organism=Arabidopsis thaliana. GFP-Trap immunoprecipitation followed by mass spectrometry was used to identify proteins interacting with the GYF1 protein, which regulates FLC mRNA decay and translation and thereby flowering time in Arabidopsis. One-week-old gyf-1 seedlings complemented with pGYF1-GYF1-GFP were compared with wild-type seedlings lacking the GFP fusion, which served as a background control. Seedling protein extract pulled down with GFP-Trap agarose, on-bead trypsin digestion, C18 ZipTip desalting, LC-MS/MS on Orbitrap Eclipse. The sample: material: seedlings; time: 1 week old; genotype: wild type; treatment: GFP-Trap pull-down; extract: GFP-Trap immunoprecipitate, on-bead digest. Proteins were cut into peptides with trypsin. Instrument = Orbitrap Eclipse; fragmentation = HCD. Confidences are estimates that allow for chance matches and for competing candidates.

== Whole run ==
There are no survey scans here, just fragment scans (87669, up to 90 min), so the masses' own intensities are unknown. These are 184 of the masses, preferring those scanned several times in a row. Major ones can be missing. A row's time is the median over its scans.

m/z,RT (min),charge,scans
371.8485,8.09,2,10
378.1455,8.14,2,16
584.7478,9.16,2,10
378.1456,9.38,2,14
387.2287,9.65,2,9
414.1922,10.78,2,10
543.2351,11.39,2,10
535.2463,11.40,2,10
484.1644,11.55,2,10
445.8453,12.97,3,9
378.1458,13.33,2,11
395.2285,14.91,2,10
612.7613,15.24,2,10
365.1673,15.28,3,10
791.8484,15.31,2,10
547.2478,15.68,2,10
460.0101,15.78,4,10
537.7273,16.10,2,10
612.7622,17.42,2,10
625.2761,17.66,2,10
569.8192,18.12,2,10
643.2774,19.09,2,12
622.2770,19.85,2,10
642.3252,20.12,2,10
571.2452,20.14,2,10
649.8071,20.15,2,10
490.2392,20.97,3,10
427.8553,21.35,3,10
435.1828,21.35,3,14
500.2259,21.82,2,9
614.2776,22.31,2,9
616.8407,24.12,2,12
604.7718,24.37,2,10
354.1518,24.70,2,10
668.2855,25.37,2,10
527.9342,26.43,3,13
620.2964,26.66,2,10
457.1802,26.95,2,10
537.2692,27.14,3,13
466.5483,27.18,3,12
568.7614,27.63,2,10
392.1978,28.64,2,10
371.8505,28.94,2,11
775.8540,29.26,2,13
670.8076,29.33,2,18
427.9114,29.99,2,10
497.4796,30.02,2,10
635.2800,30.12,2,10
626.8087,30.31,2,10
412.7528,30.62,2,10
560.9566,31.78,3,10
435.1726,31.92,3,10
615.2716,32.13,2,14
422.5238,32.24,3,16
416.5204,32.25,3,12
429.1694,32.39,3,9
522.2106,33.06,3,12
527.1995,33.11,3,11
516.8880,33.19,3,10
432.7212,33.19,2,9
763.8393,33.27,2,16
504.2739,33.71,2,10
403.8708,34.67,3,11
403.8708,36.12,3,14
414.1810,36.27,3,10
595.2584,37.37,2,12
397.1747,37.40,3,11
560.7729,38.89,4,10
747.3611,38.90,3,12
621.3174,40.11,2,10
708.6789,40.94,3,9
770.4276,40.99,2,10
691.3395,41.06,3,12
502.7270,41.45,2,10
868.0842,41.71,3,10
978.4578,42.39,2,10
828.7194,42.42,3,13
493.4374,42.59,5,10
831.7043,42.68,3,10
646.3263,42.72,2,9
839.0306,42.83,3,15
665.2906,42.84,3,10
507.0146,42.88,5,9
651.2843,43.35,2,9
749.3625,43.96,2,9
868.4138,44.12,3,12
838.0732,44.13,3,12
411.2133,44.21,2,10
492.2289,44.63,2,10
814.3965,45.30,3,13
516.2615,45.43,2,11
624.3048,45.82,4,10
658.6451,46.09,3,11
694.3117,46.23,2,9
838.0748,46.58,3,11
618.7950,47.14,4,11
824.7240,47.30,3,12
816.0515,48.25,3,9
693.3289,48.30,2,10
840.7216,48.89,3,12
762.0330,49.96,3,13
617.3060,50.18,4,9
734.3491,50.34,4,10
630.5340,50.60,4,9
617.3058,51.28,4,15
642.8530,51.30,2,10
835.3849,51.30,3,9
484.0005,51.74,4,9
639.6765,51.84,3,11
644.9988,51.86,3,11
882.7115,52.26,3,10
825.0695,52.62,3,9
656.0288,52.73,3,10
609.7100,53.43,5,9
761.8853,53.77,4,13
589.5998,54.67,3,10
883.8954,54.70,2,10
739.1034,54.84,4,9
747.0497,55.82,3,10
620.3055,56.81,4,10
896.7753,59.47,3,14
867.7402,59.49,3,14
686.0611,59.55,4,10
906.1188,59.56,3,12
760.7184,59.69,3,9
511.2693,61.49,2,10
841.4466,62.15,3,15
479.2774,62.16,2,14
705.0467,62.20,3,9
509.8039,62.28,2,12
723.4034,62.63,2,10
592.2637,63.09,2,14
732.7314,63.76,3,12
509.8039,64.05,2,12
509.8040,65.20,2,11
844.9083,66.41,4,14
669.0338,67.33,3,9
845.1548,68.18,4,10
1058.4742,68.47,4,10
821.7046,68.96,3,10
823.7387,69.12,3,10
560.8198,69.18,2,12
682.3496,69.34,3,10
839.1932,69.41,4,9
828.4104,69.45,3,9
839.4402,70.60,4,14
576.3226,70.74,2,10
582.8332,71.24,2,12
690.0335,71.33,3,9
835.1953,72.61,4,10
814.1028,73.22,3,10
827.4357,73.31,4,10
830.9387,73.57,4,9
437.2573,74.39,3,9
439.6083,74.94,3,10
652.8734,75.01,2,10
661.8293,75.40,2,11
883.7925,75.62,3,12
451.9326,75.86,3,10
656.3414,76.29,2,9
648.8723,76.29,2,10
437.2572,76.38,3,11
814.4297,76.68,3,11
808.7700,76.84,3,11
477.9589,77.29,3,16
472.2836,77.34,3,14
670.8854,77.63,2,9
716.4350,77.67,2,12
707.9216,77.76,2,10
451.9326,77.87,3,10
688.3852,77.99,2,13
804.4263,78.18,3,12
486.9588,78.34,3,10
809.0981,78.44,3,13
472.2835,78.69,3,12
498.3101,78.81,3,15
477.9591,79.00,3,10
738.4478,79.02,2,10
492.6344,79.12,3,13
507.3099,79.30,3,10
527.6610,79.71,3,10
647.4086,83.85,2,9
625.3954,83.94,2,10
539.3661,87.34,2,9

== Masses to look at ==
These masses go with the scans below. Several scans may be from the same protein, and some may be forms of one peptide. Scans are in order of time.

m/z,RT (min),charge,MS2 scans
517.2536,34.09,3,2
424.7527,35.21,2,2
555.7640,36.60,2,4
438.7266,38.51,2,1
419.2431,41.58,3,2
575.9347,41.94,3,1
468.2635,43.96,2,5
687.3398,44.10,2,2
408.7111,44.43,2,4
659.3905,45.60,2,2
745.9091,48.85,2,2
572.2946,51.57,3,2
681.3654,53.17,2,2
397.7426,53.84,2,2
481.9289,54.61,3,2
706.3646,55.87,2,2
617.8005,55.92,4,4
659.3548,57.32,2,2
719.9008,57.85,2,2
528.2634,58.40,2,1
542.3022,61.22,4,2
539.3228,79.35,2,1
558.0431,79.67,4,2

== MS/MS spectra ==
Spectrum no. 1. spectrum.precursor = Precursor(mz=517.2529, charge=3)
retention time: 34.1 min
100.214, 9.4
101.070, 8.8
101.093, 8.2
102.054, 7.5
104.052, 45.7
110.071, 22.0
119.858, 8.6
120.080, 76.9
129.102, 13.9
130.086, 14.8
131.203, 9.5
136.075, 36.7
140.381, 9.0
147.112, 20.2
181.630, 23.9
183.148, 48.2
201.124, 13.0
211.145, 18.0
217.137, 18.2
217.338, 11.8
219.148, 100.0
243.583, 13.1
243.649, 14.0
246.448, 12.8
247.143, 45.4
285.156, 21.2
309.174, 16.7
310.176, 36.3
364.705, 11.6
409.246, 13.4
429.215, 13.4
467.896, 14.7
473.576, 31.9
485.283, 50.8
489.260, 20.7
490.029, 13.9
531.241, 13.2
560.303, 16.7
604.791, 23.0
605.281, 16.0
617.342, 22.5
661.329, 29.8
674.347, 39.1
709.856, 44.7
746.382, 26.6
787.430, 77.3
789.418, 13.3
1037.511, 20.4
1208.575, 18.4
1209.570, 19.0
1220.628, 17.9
Peak assignments:
y1 147.112
y2 310.176
y3 409.246
y5 617.342
y5(2+) 309.174
y6 746.382
y8 1037.511
y10 1208.575
y10(2+) 604.791
y11(2+) 661.329
y12(2+) 709.856
y12(3+) 473.576
y1-H2O 129.102
y1-NH3 130.086
y7-NH3(2+) 429.215
int LGN 285.156
imm. Q 101.070
imm. E 102.054
imm. M 104.052
imm. H 110.071
imm. Y 136.075
y10 iso1 1209.570
ID: MPLGNYQEAHVYK
How sure: very high, 99%
Source protein: Beta-galactosidase 1 (BGAL1, Q9SCW1)

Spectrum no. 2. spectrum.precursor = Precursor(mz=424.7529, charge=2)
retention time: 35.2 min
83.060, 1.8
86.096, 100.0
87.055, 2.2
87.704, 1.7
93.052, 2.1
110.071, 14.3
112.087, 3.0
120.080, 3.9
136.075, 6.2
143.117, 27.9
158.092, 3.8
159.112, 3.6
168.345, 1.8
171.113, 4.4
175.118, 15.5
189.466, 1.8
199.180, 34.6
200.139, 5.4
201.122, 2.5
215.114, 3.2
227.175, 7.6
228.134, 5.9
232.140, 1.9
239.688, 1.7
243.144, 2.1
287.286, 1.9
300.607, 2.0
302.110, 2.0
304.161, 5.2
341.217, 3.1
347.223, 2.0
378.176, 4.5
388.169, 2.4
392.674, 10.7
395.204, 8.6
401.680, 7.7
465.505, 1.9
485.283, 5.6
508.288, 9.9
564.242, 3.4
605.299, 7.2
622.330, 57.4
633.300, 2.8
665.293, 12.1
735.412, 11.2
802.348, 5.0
Peak assignments:
y1 175.118
y2 232.140
y3 395.204
y4 508.288
y5 622.330
y6 735.412
b2 227.175
b3 341.217
y1-NH3 158.092
y2-NH3 215.114
y3-NH3 378.176
y5-NH3 605.299
a2 199.180
int IN-CO 200.139
int IN 228.134
imm. L/I 86.096
imm. N 87.055
imm. R-NH3 112.087
imm. Y 136.075
ID: IINLYGR
How sure: very high, 99%
Source protein: Small ribosomal subunit protein mS79 (rPPR3b) (At3g13160, Q9LK57)

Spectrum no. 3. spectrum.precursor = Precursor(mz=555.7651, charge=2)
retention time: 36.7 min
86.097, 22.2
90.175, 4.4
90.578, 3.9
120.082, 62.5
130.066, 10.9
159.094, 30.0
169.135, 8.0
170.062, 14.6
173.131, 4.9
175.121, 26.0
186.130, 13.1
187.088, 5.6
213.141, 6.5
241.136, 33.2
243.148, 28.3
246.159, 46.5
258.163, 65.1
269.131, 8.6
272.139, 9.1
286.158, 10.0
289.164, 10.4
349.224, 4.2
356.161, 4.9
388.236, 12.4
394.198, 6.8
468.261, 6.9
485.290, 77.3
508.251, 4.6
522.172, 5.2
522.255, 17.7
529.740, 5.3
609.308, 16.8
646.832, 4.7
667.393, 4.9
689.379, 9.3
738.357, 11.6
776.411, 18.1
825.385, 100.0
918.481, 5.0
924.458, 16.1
Peak assignments:
y1 175.121
y2 246.159
y5 609.308
y6 738.357
y7 825.385
y8 924.458
b2 286.158
a2 258.163
imm. F 120.082
imm. W 159.094
ID: WVSETFDAR
How sure: very high, 99%
Source protein: Replication protein A 32 kDa subunit A (RPA2A, Q9ZQ19)

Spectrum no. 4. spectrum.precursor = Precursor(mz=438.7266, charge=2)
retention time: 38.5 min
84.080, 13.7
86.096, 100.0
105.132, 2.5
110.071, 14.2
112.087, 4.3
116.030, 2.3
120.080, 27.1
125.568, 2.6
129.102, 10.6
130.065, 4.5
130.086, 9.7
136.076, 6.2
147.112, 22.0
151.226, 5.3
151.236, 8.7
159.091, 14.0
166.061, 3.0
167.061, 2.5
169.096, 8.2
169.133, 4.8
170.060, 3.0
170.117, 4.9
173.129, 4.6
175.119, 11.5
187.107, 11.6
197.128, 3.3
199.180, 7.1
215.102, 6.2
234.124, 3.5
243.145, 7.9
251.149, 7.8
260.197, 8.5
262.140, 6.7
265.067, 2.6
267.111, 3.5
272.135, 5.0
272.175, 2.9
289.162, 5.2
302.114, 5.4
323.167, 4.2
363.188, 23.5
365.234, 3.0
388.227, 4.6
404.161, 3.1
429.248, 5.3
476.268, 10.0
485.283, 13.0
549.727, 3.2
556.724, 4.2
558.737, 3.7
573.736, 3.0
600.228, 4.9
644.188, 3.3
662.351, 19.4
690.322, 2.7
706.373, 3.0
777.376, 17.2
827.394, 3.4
Peak assignments:
y1 147.112
y2 262.140
y3 363.188
y4 476.268
y5 662.351
y6 777.376
b2 215.102
y1-H2O 129.102
y1-NH3 130.086
y5-NH3(2+) 323.167
a2 187.107
int DW 302.114
imm. K-NH3 84.080
imm. L/I 86.096
imm. W 159.091
ID: VDWLTDK
How sure: very high, 99%
Source protein: Eukaryotic initiation factor 4A-1 (EIF4A1, P41376) (or a close relative)

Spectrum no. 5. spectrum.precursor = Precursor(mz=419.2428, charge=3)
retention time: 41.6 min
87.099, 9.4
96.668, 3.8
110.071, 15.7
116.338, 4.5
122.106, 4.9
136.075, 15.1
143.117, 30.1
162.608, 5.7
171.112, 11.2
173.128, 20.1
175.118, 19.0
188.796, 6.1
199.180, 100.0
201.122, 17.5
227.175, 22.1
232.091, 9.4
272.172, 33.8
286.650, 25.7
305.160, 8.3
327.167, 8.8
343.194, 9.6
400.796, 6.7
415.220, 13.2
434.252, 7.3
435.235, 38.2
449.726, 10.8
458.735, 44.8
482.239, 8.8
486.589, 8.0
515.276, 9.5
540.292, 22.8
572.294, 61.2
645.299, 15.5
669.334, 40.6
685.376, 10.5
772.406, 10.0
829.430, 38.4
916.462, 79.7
Peak assignments:
y1 175.118
y2 272.172
y3 435.235
y4 572.294
y4(2+) 286.650
y5 685.376
y5(2+) 343.194
y6 772.406
y7 829.430
y7(2+) 415.220
y8 916.462
y8(2+) 458.735
y9(2+) 515.276
b2 227.175
y8-H2O(2+) 449.726
a2 199.180
int IS-CO 173.128
int IS 201.122
int SGS 232.091
imm. H 110.071
imm. Y 136.075
ID: ILISGSIHYPR
How sure: very high, 98%
Source protein: Beta-galactosidase 1 (BGAL1, Q9SCW1) (or a close relative)

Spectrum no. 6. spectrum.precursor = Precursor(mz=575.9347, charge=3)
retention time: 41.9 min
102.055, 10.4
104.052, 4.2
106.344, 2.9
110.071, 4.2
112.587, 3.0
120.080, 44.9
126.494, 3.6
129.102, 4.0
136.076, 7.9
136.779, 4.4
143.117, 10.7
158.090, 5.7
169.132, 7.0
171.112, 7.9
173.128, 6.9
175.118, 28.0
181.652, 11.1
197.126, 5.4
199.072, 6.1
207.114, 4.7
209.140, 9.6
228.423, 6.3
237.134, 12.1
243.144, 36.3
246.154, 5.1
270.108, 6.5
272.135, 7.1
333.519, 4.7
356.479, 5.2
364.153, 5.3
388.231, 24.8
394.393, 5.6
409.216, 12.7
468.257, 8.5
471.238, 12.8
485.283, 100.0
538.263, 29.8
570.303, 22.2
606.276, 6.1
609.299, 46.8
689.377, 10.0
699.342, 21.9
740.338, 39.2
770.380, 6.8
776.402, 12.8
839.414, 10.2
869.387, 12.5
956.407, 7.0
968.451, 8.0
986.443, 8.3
Peak assignments:
y1 175.118
y2 246.154
y3 409.216
y4 538.263
y5 609.299
y6 740.338
y7 869.387
y8 956.407
b2 237.134
b4 471.238
b5 570.303
b6 699.342
b7 770.380
b9 986.443
y1-NH3 158.090
b8-H2O 839.414
b9-H2O 968.451
a2 209.140
int AV-CO 143.117
int AV 171.112
imm. E 102.055
imm. M 104.052
imm. H 110.071
imm. Y 136.076
ID: HVYAVEASEMAEYAR
How sure: very high, 99%
Source protein: Probable histone-arginine methyltransferase 1.3 (PRMT13, Q84W92) (or a close relative)

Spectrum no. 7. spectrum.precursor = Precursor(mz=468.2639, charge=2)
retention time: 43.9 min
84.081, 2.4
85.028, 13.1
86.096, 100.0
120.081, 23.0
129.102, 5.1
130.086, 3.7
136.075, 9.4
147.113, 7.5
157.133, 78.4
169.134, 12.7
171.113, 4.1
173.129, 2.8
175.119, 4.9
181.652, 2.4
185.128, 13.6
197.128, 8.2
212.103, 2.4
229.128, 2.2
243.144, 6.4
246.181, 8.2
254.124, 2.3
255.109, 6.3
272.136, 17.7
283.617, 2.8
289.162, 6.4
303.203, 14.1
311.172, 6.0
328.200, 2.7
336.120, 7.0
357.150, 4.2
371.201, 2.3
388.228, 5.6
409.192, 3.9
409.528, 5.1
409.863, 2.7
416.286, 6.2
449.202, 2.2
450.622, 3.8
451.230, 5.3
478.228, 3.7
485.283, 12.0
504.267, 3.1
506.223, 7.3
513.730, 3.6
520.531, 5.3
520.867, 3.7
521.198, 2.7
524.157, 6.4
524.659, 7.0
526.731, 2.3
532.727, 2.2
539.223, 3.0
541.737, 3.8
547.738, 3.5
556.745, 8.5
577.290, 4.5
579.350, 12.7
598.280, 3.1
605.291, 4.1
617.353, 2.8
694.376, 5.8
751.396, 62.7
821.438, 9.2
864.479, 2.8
Peak assignments:
y1 147.113
y2 246.181
y3 303.203
y4 416.286
y5 579.350
y6 694.376
y7 751.396
y8 864.479
b2 185.128
y1-H2O 129.102
y1-NH3 130.086
a2 157.133
int LG 171.113
int GDY 336.120
int LGDY 449.202
imm. K-NH3 84.081
imm. L/I 86.096
imm. Y 136.075
ID: ALGDYLGVK
How sure: very high, 99%
Source protein: Eukaryotic initiation factor 4A-1 (EIF4A1, P41376) (or a close relative)

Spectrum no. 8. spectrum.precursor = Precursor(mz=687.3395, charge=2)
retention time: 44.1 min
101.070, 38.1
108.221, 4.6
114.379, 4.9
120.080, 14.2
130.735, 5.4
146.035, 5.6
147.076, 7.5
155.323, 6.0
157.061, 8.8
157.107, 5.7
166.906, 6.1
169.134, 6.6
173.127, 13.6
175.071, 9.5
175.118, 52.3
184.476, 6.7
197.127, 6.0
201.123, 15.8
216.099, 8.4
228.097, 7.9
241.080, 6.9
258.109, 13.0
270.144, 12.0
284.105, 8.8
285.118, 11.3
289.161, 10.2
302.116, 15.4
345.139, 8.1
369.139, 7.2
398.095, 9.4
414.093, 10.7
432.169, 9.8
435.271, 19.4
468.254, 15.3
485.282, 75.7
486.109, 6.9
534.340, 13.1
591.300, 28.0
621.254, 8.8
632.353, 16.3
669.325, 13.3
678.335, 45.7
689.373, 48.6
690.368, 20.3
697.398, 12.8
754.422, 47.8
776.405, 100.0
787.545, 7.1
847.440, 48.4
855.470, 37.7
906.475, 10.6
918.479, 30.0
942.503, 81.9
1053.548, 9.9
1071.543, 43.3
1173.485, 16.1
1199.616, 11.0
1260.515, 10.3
Peak assignments:
y1 175.118
y3 435.271
y4 534.340
y5 697.398
y6 754.422
y7 855.470
y8 942.503
y9 1071.543
y10 1199.616
b2 175.071
b4 432.169
y1-H2O 157.107
y10-H2O(2+) 591.300
b2-H2O 157.061
b3-H2O 285.118
a2 147.076
p-H2O(2+) 678.335
int SQ 216.099
int QE 258.109
int SQE 345.139
imm. Q 101.070
imm. F 120.080
ID: SSQESTGYVFLR
How sure: very high, 99%
Source protein: Pectinesterase 31 (PME31, Q9LVQ0)

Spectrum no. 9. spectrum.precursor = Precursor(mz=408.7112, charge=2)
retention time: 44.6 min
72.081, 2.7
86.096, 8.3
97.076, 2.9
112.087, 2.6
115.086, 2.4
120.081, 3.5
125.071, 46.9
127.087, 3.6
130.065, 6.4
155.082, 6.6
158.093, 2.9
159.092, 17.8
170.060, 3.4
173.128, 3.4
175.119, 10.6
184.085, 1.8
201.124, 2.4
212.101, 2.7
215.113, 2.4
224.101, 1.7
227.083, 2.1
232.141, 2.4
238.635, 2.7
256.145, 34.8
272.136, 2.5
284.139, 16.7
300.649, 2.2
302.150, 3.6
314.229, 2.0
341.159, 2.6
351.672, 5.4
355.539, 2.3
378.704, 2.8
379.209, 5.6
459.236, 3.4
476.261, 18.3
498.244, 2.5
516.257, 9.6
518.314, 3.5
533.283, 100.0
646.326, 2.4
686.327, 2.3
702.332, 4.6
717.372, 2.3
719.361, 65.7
Peak assignments:
y1 175.119
y2 232.141
y3 379.209
y4 476.261
y4(2+) 238.635
y5 533.283
y6 719.361
b2 284.139
b3 341.159
y1-NH3 158.093
y2-NH3 215.113
y4-NH3 459.236
y5-NH3 516.257
y6-NH3 702.332
y6-NH3(2+) 351.672
a2 256.145
int GP-CO 127.087
int GP 155.082
int GPF 302.150
imm. R-NH3 112.087
imm. F 120.081
imm. W 159.092
ID: PWGPFGR
How sure: very high, 99%
Source protein: Pectinesterase 31 (PME31, Q9LVQ0)

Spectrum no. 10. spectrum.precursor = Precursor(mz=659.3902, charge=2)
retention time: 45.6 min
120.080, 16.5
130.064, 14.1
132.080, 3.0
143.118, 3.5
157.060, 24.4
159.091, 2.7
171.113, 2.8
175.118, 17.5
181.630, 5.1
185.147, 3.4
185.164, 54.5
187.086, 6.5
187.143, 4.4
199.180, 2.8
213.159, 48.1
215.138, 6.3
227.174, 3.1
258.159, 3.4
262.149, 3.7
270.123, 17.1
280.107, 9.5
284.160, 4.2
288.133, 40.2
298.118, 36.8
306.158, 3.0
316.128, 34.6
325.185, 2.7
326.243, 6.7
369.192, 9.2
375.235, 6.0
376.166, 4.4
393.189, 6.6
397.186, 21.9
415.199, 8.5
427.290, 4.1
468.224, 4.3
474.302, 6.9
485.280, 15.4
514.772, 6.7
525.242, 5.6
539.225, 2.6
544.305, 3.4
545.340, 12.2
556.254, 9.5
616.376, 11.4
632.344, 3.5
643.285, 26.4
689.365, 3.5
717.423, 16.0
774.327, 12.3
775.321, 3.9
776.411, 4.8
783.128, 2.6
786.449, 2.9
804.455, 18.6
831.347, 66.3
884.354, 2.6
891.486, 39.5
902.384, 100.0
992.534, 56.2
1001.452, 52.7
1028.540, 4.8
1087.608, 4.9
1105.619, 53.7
Peak assignments:
y1 175.118
y2 262.149
y3 375.235
y4 474.302
y5 545.340
y6 616.376
y7 717.423
y8 804.455
y9 891.486
y10 992.534
y11 1105.619
b2 213.159
b3 326.243
b4 427.290
y8-H2O 786.449
y11-H2O 1087.608
y11-H2O(2+) 544.305
a2 185.164
ID: VILTSSTAAVLSR
How sure: very high, 99%
Source protein: NAD-dependent epimerase/dehydratase domain-containing protein (At1g09490, A0A178WBP0)

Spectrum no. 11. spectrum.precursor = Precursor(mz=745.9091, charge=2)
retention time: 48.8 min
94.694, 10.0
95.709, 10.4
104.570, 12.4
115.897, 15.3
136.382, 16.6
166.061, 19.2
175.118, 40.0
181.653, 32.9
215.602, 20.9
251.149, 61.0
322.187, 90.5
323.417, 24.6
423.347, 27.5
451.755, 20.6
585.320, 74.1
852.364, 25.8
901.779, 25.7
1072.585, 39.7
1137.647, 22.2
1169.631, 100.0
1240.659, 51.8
Peak assignments:
y1 175.118
y9 1072.585
y10 1169.631
y10(2+) 585.320
y11 1240.659
b2 251.149
b3 322.187
ID: IHAPPETVWSVVR
How sure: high, 90%
Source protein: Abscisic acid receptor PYL1 (PYL1, Q8VZS8)

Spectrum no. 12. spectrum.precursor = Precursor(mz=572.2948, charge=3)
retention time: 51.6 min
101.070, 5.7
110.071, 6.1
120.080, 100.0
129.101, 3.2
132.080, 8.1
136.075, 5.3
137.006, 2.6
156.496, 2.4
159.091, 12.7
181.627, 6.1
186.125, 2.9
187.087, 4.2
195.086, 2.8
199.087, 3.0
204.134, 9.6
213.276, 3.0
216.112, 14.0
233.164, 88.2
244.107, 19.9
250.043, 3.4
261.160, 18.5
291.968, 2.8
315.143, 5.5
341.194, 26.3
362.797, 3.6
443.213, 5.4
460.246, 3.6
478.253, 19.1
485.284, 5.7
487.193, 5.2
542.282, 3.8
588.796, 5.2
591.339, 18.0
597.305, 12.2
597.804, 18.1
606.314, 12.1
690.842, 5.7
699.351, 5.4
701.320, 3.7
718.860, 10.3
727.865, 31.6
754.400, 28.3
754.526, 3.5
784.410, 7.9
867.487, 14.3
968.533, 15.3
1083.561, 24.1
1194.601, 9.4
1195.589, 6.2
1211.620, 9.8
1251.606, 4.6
Peak assignments:
y2 204.134
y3 341.194
y4 478.253
y5 591.339
y6 754.400
y7 867.487
y8 968.533
y9 1083.561
y9(2+) 542.282
y10 1211.620
y10(2+) 606.314
y11(2+) 699.351
y12(2+) 727.865
y13(2+) 784.410
b2 261.160
y1-H2O 129.101
y2-H2O 186.125
y4-H2O 460.246
y10-NH3 1194.601
y10-H2O(2+) 597.305
y10-NH3(2+) 597.804
y11-NH3(2+) 690.842
y12-H2O(2+) 718.860
a2 233.164
int GW-CO 216.112
int GW 244.107
int WQ 315.143
int GWQD 487.193
imm. Q 101.070
imm. H 110.071
imm. F 120.080
imm. Y 136.075
imm. W 159.091
ID: FLGWQDTLYLHHGK
How sure: very high, 99%
Source protein: Pectinesterase 31 (PME31, Q9LVQ0)

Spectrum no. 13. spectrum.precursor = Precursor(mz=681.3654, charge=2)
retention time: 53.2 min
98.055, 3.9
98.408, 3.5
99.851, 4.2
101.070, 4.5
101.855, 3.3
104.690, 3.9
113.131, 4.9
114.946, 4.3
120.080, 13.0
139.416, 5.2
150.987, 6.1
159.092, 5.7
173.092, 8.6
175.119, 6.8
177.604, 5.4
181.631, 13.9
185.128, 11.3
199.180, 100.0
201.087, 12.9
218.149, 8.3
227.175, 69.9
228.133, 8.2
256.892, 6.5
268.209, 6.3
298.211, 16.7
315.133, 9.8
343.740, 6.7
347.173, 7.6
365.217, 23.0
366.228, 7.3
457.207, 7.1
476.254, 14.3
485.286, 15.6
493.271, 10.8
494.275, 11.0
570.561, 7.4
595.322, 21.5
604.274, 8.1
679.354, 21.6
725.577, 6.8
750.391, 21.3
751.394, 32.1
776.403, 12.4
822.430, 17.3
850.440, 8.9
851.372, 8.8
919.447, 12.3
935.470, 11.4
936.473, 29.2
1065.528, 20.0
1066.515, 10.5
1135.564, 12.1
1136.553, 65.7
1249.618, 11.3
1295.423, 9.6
Peak assignments:
y2 218.149
y3 365.217
y4 493.271
y5 679.354
y6 750.391
y8 935.470
b2 227.175
b3 298.211
y4-NH3 476.254
a2 199.180
int AE-CO 173.092
int LA 185.128
int AE 201.087
int QFA 347.173
imm. Q 101.070
imm. F 120.080
imm. W 159.092
ID: ILAENAAWQFAK
How sure: very high, 99%
Source protein: NAD-dependent epimerase/dehydratase domain-containing protein (At1g09490, A0A178WBP0)

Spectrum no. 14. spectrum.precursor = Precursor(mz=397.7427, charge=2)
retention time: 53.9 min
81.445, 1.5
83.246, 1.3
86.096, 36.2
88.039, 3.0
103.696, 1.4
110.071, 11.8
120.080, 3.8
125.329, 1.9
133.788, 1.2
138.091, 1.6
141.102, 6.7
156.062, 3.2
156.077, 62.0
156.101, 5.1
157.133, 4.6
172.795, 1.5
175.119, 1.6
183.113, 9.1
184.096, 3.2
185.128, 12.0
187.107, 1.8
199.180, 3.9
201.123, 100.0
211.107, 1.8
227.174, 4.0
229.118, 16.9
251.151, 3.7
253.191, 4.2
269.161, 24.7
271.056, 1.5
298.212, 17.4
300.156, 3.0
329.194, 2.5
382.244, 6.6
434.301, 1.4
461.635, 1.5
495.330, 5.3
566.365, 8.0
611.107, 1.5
Peak assignments:
y1 156.077
y2 269.161
y3 382.244
y4 495.330
y5 566.365
b2 229.118
b3 300.156
y2-H2O 251.151
b2-H2O 211.107
a1 88.039
a2 201.123
int LA-CO 157.133
int LA 185.128
int LL-CO 199.180
int LL 227.174
int LAL 298.212
imm. L/I 86.096
imm. H 110.071
ID: DLALLIH
How sure: low, 50%
Other candidates: DLALIIH - low, 50%
Source protein: Cytosolic isocitrate dehydrogenase [NADP] (CICDH, Q9SRZ6) (or a close relative)

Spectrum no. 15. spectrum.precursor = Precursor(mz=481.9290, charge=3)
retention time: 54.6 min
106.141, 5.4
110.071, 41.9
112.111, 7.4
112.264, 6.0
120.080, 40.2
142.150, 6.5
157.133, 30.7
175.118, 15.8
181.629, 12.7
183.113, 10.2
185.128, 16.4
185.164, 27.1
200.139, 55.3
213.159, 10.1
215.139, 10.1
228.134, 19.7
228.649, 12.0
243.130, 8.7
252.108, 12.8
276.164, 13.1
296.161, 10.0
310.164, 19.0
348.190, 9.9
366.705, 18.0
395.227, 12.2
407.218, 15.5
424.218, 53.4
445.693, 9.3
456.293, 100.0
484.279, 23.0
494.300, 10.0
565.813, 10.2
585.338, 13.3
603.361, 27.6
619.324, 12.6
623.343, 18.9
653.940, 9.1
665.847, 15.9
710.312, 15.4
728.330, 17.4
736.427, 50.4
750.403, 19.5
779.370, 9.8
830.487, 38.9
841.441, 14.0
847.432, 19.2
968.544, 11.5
Peak assignments:
y1 175.118
y4 456.293
y4(2+) 228.649
y5 603.361
y7 830.487
y8(2+) 484.279
y9(2+) 565.813
y11(2+) 665.847
b2 185.128
b6 728.330
b3-H2O 296.161
b6-H2O 710.312
a2 157.133
int NL-CO 200.139
int NL 228.134
int HN 252.108
imm. H 110.071
imm. F 120.080
ID: LAEYHNLFPALR
How sure: very high, 99%
Source protein: Probable pyridoxal 5'-phosphate synthase subunit PDX2 (PDX2, Q8LAD0)

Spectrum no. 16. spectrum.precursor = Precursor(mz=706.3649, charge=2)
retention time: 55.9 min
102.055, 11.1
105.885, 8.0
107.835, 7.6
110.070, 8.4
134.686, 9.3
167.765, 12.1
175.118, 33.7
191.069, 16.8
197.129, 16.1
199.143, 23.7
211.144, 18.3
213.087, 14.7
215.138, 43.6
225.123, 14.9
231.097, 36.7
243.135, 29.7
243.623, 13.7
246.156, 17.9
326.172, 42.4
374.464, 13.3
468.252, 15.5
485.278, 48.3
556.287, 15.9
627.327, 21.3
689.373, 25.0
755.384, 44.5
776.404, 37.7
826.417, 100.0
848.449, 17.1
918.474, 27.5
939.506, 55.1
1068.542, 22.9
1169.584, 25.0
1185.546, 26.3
Peak assignments:
y1 175.118
y4 556.287
y5 627.327
y6 755.384
y7 826.417
y8 939.506
y9 1068.542
y10 1169.584
b2 243.135
b2-H2O 225.123
b3-H2O 326.172
a1 102.055
a2 215.138
int TE-H2O 213.087
int TE 231.097
ID: ELTEIAQAAYFR
How sure: very high, 99%
Source protein: Serine/threonine-protein kinase SRK2B (SRK2B, Q9C958)

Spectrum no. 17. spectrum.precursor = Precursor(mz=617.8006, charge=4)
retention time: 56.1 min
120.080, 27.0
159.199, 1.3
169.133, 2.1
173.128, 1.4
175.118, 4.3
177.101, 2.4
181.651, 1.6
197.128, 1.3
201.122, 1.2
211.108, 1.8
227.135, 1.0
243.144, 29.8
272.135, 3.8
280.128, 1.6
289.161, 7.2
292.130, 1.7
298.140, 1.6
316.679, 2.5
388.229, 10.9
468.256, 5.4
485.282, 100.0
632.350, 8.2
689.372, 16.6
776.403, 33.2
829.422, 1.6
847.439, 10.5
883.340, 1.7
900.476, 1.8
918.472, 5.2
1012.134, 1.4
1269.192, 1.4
Peak assignments: no ion series assigned
ID: no peptide assigned

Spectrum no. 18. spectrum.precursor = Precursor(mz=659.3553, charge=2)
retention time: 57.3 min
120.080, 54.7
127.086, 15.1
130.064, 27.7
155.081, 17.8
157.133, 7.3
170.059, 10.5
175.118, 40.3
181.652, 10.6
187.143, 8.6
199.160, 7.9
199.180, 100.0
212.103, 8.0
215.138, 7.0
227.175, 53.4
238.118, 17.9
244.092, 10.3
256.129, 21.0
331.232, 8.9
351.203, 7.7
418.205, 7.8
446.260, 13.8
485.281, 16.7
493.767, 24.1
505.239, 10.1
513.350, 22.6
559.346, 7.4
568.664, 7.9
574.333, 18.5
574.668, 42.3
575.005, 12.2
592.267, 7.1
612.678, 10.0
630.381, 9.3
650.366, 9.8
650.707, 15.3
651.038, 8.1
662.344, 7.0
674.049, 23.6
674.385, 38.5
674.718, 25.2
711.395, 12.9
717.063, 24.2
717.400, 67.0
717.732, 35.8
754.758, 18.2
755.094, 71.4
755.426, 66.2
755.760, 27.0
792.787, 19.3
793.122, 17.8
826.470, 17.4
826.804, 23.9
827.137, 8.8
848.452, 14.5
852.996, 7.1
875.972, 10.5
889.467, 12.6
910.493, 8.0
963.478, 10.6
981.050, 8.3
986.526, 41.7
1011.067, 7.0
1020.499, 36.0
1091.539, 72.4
Peak assignments:
y3 331.232
y4 446.260
y5 559.346
y6 630.381
y8 848.452
y9 963.478
y10 1020.499
y11 1091.539
b2 227.175
a2 199.180
int AGD 244.092
ID: ILAGDMSALDLAK
How sure: very high, 99%
Source protein: Protein-tyrosine-phosphatase PTP1 (PTP1, O82656)

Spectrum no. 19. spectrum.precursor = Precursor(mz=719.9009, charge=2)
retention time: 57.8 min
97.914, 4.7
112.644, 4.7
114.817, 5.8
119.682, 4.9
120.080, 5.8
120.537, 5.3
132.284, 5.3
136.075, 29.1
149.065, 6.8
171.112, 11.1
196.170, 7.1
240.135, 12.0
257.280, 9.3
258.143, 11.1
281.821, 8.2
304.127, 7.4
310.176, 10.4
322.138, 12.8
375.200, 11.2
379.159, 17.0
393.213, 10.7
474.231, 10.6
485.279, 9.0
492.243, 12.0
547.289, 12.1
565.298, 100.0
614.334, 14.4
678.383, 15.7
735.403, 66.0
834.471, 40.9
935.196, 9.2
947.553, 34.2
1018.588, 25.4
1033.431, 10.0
Peak assignments:
y2 310.176
y5 565.298
y6 678.383
y7 735.403
y8 834.471
y9 947.553
y10 1018.588
b2 171.112
b3 258.143
b5 492.243
y5-H2O 547.289
b3-H2O 240.135
b5-H2O 474.231
int SYA-H2O 304.127
int SYA 322.138
int GSYA 379.159
imm. Y 136.075
ID: LGSYALVGLPASYK
How sure: very high, 99%
Source protein: 3-isopropylmalate dehydratase small subunit 1 (SSU1, Q9ZW85)

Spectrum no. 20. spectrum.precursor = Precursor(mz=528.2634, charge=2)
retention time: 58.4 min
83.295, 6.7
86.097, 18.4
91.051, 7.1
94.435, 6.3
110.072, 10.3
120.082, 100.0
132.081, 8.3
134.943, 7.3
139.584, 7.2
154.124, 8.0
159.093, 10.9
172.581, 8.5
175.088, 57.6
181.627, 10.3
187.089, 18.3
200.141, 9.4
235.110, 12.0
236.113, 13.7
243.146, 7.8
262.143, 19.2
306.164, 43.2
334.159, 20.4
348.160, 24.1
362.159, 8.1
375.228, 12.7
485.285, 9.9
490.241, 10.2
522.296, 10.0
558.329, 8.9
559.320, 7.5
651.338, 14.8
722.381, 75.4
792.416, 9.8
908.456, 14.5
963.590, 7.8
Peak assignments:
y2 262.143
y3 375.228
y4 522.296
y5 651.338
y6 722.381
y7 908.456
b2 334.159
a2 306.164
int AEF 348.160
imm. L/I 86.097
imm. F 120.082
imm. W 159.093
ID: FWAEFIDK
How sure: very high, 99%
Source protein: Glutathione S-transferase U26 (GSTU26, Q9SHH8)

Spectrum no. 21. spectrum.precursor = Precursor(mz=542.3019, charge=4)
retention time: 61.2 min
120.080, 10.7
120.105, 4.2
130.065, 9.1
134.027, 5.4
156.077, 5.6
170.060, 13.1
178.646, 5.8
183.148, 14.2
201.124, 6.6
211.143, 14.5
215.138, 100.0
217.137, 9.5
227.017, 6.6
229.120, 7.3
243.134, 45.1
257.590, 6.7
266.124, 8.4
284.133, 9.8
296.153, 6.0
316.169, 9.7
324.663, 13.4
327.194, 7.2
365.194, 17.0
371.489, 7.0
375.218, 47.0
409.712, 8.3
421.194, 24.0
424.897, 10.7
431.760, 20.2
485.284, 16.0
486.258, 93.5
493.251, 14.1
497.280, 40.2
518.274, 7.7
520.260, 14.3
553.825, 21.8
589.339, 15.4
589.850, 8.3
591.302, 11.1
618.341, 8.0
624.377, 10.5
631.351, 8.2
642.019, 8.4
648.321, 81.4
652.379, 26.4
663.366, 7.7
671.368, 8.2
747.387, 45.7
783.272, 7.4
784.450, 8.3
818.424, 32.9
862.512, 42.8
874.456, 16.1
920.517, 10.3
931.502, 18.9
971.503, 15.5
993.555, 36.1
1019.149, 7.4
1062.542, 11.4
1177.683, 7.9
Peak assignments:
y1 156.077
y2 284.133
y3 421.194
y4 520.260
y5 591.302
y5(2+) 296.153
y6 648.321
y6(2+) 324.663
y7 747.387
y8 818.424
y8(2+) 409.712
y9 931.502
y10 1062.542
y12(3+) 424.897
y18(3+) 642.019
b2 243.134
b11(2+) 618.341
y2-H2O 266.124
a2 215.138
int IP-CO 183.148
int SI 201.124
int IP 211.143
int MLA 316.169
int VHQ 365.194
int PTRPSI 652.379
ID: LEPTRPSIPIMLAVGAVHQH
How sure: very high, 99%
Source protein: Ferredoxin-dependent glutamate synthase 1, chloroplastic/mitochondrial (GLU1, Q9ZNZ7)

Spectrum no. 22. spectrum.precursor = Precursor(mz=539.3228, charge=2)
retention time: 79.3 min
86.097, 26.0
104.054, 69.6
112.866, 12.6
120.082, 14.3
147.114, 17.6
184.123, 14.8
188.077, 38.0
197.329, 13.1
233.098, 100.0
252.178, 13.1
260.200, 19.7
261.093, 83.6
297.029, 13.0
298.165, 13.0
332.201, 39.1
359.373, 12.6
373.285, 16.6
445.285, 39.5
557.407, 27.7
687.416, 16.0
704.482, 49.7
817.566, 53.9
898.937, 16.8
Peak assignments:
y1 147.114
y2 260.200
y3 373.285
y5 557.407
y6 704.482
y7 817.566
b2 261.093
a2 233.098
int LFA 332.201
int LFAL 445.285
imm. L/I 86.097
imm. M 104.054
imm. F 120.082
ID: MELFALLIK
How sure: very high, 99%
Source protein: Galactolipid galactosyltransferase SFR2, chloroplastic (SFR2, Q93Y07)

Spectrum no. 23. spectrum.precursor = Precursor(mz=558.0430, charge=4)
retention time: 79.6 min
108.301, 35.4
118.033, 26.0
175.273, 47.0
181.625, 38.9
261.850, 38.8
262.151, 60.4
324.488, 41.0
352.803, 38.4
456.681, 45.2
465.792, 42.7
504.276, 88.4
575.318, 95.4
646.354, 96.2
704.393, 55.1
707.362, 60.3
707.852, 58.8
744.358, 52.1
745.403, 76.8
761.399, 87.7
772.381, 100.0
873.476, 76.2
Peak assignments:
y2 262.151
y4 504.276
y5 575.318
y6 646.354
y9 873.476
b7 772.381
ID: LPEGFEVVAQSAQGAVAALESR
How sure: high, 90%
Source protein: GMP synthase [glutamine-hydrolyzing] (At1g63660, Q9CAD1)

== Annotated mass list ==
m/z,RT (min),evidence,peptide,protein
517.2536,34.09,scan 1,MPLGNYQEAHVYK,BGAL1
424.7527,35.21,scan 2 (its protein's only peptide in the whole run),IINLYGR,At3g13160 (rests on one peptide)
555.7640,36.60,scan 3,WVSETFDAR,RPA2A
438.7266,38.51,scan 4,VDWLTDK,EIF4A1 (or a close relative)
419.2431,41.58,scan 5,ILISGSIHYPR,BGAL1 (or a close relative)
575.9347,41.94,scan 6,HVYAVEASEMAEYAR,PRMT13 (or a close relative)
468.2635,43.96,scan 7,ALGDYLGVK,EIF4A1 (or a close relative)
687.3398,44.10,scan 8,SSQESTGYVFLR,PME31
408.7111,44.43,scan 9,PWGPFGR,PME31
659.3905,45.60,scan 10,VILTSSTAAVLSR,NAD-dependent epimerase/dehydratase domain-containing protein (A0A178WBP0)
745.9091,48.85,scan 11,IHAPPETVWSVVR,PYL1
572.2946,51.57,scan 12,FLGWQDTLYLHHGK,PME31
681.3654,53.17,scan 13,ILAENAAWQFAK,NAD-dependent epimerase/dehydratase domain-containing protein (A0A178WBP0)
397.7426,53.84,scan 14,DLALLIH (I or L uncertain),CICDH (or a close relative)
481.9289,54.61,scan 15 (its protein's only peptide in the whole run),LAEYHNLFPALR,PDX2 (rests on one peptide)
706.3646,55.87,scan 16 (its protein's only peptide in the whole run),ELTEIAQAAYFR,SRK2B (rests on one peptide)
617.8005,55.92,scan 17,not assigned,-
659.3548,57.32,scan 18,ILAGDMSALDLAK,PTP1
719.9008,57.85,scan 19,LGSYALVGLPASYK,SSU1
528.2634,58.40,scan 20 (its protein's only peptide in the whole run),FWAEFIDK,GSTU26 (rests on one peptide)
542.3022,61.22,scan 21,LEPTRPSIPIMLAVGAVHQH,GLU1
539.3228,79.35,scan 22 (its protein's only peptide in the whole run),MELFALLIK,SFR2 (rests on one peptide)
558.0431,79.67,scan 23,LPEGFEVVAQSAQGAVAALESR,GMP synthase [glutamine-hydrolyzing] (Q9CAD1)

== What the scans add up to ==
- Scans 1 and 5: 2 peptides of Beta-galactosidase 1 (BGAL1, Q9SCW1). These scans cover residues 49-59 and 361-373 of its 847 residues. 1 of the peptides could also come from a close relative.
- Scans 4 and 7: 2 peptides of Eukaryotic initiation factor 4A-1 (EIF4A1, P41376). These scans cover residues 129-137 and 291-297 of its 412 residues. Each could also come from a close relative.
- Scans 8, 9 and 12: 3 peptides of Pectinesterase 31 (PME31, Q9LVQ0). These scans cover residues 139-152, 195-206 and 223-229 of its 317 residues.
- Scans 10 and 13: 2 peptides of NAD-dependent epimerase/dehydratase domain-containing protein (At1g09490, A0A178WBP0). These scans cover residues 123-135 and 168-179 of its 322 residues.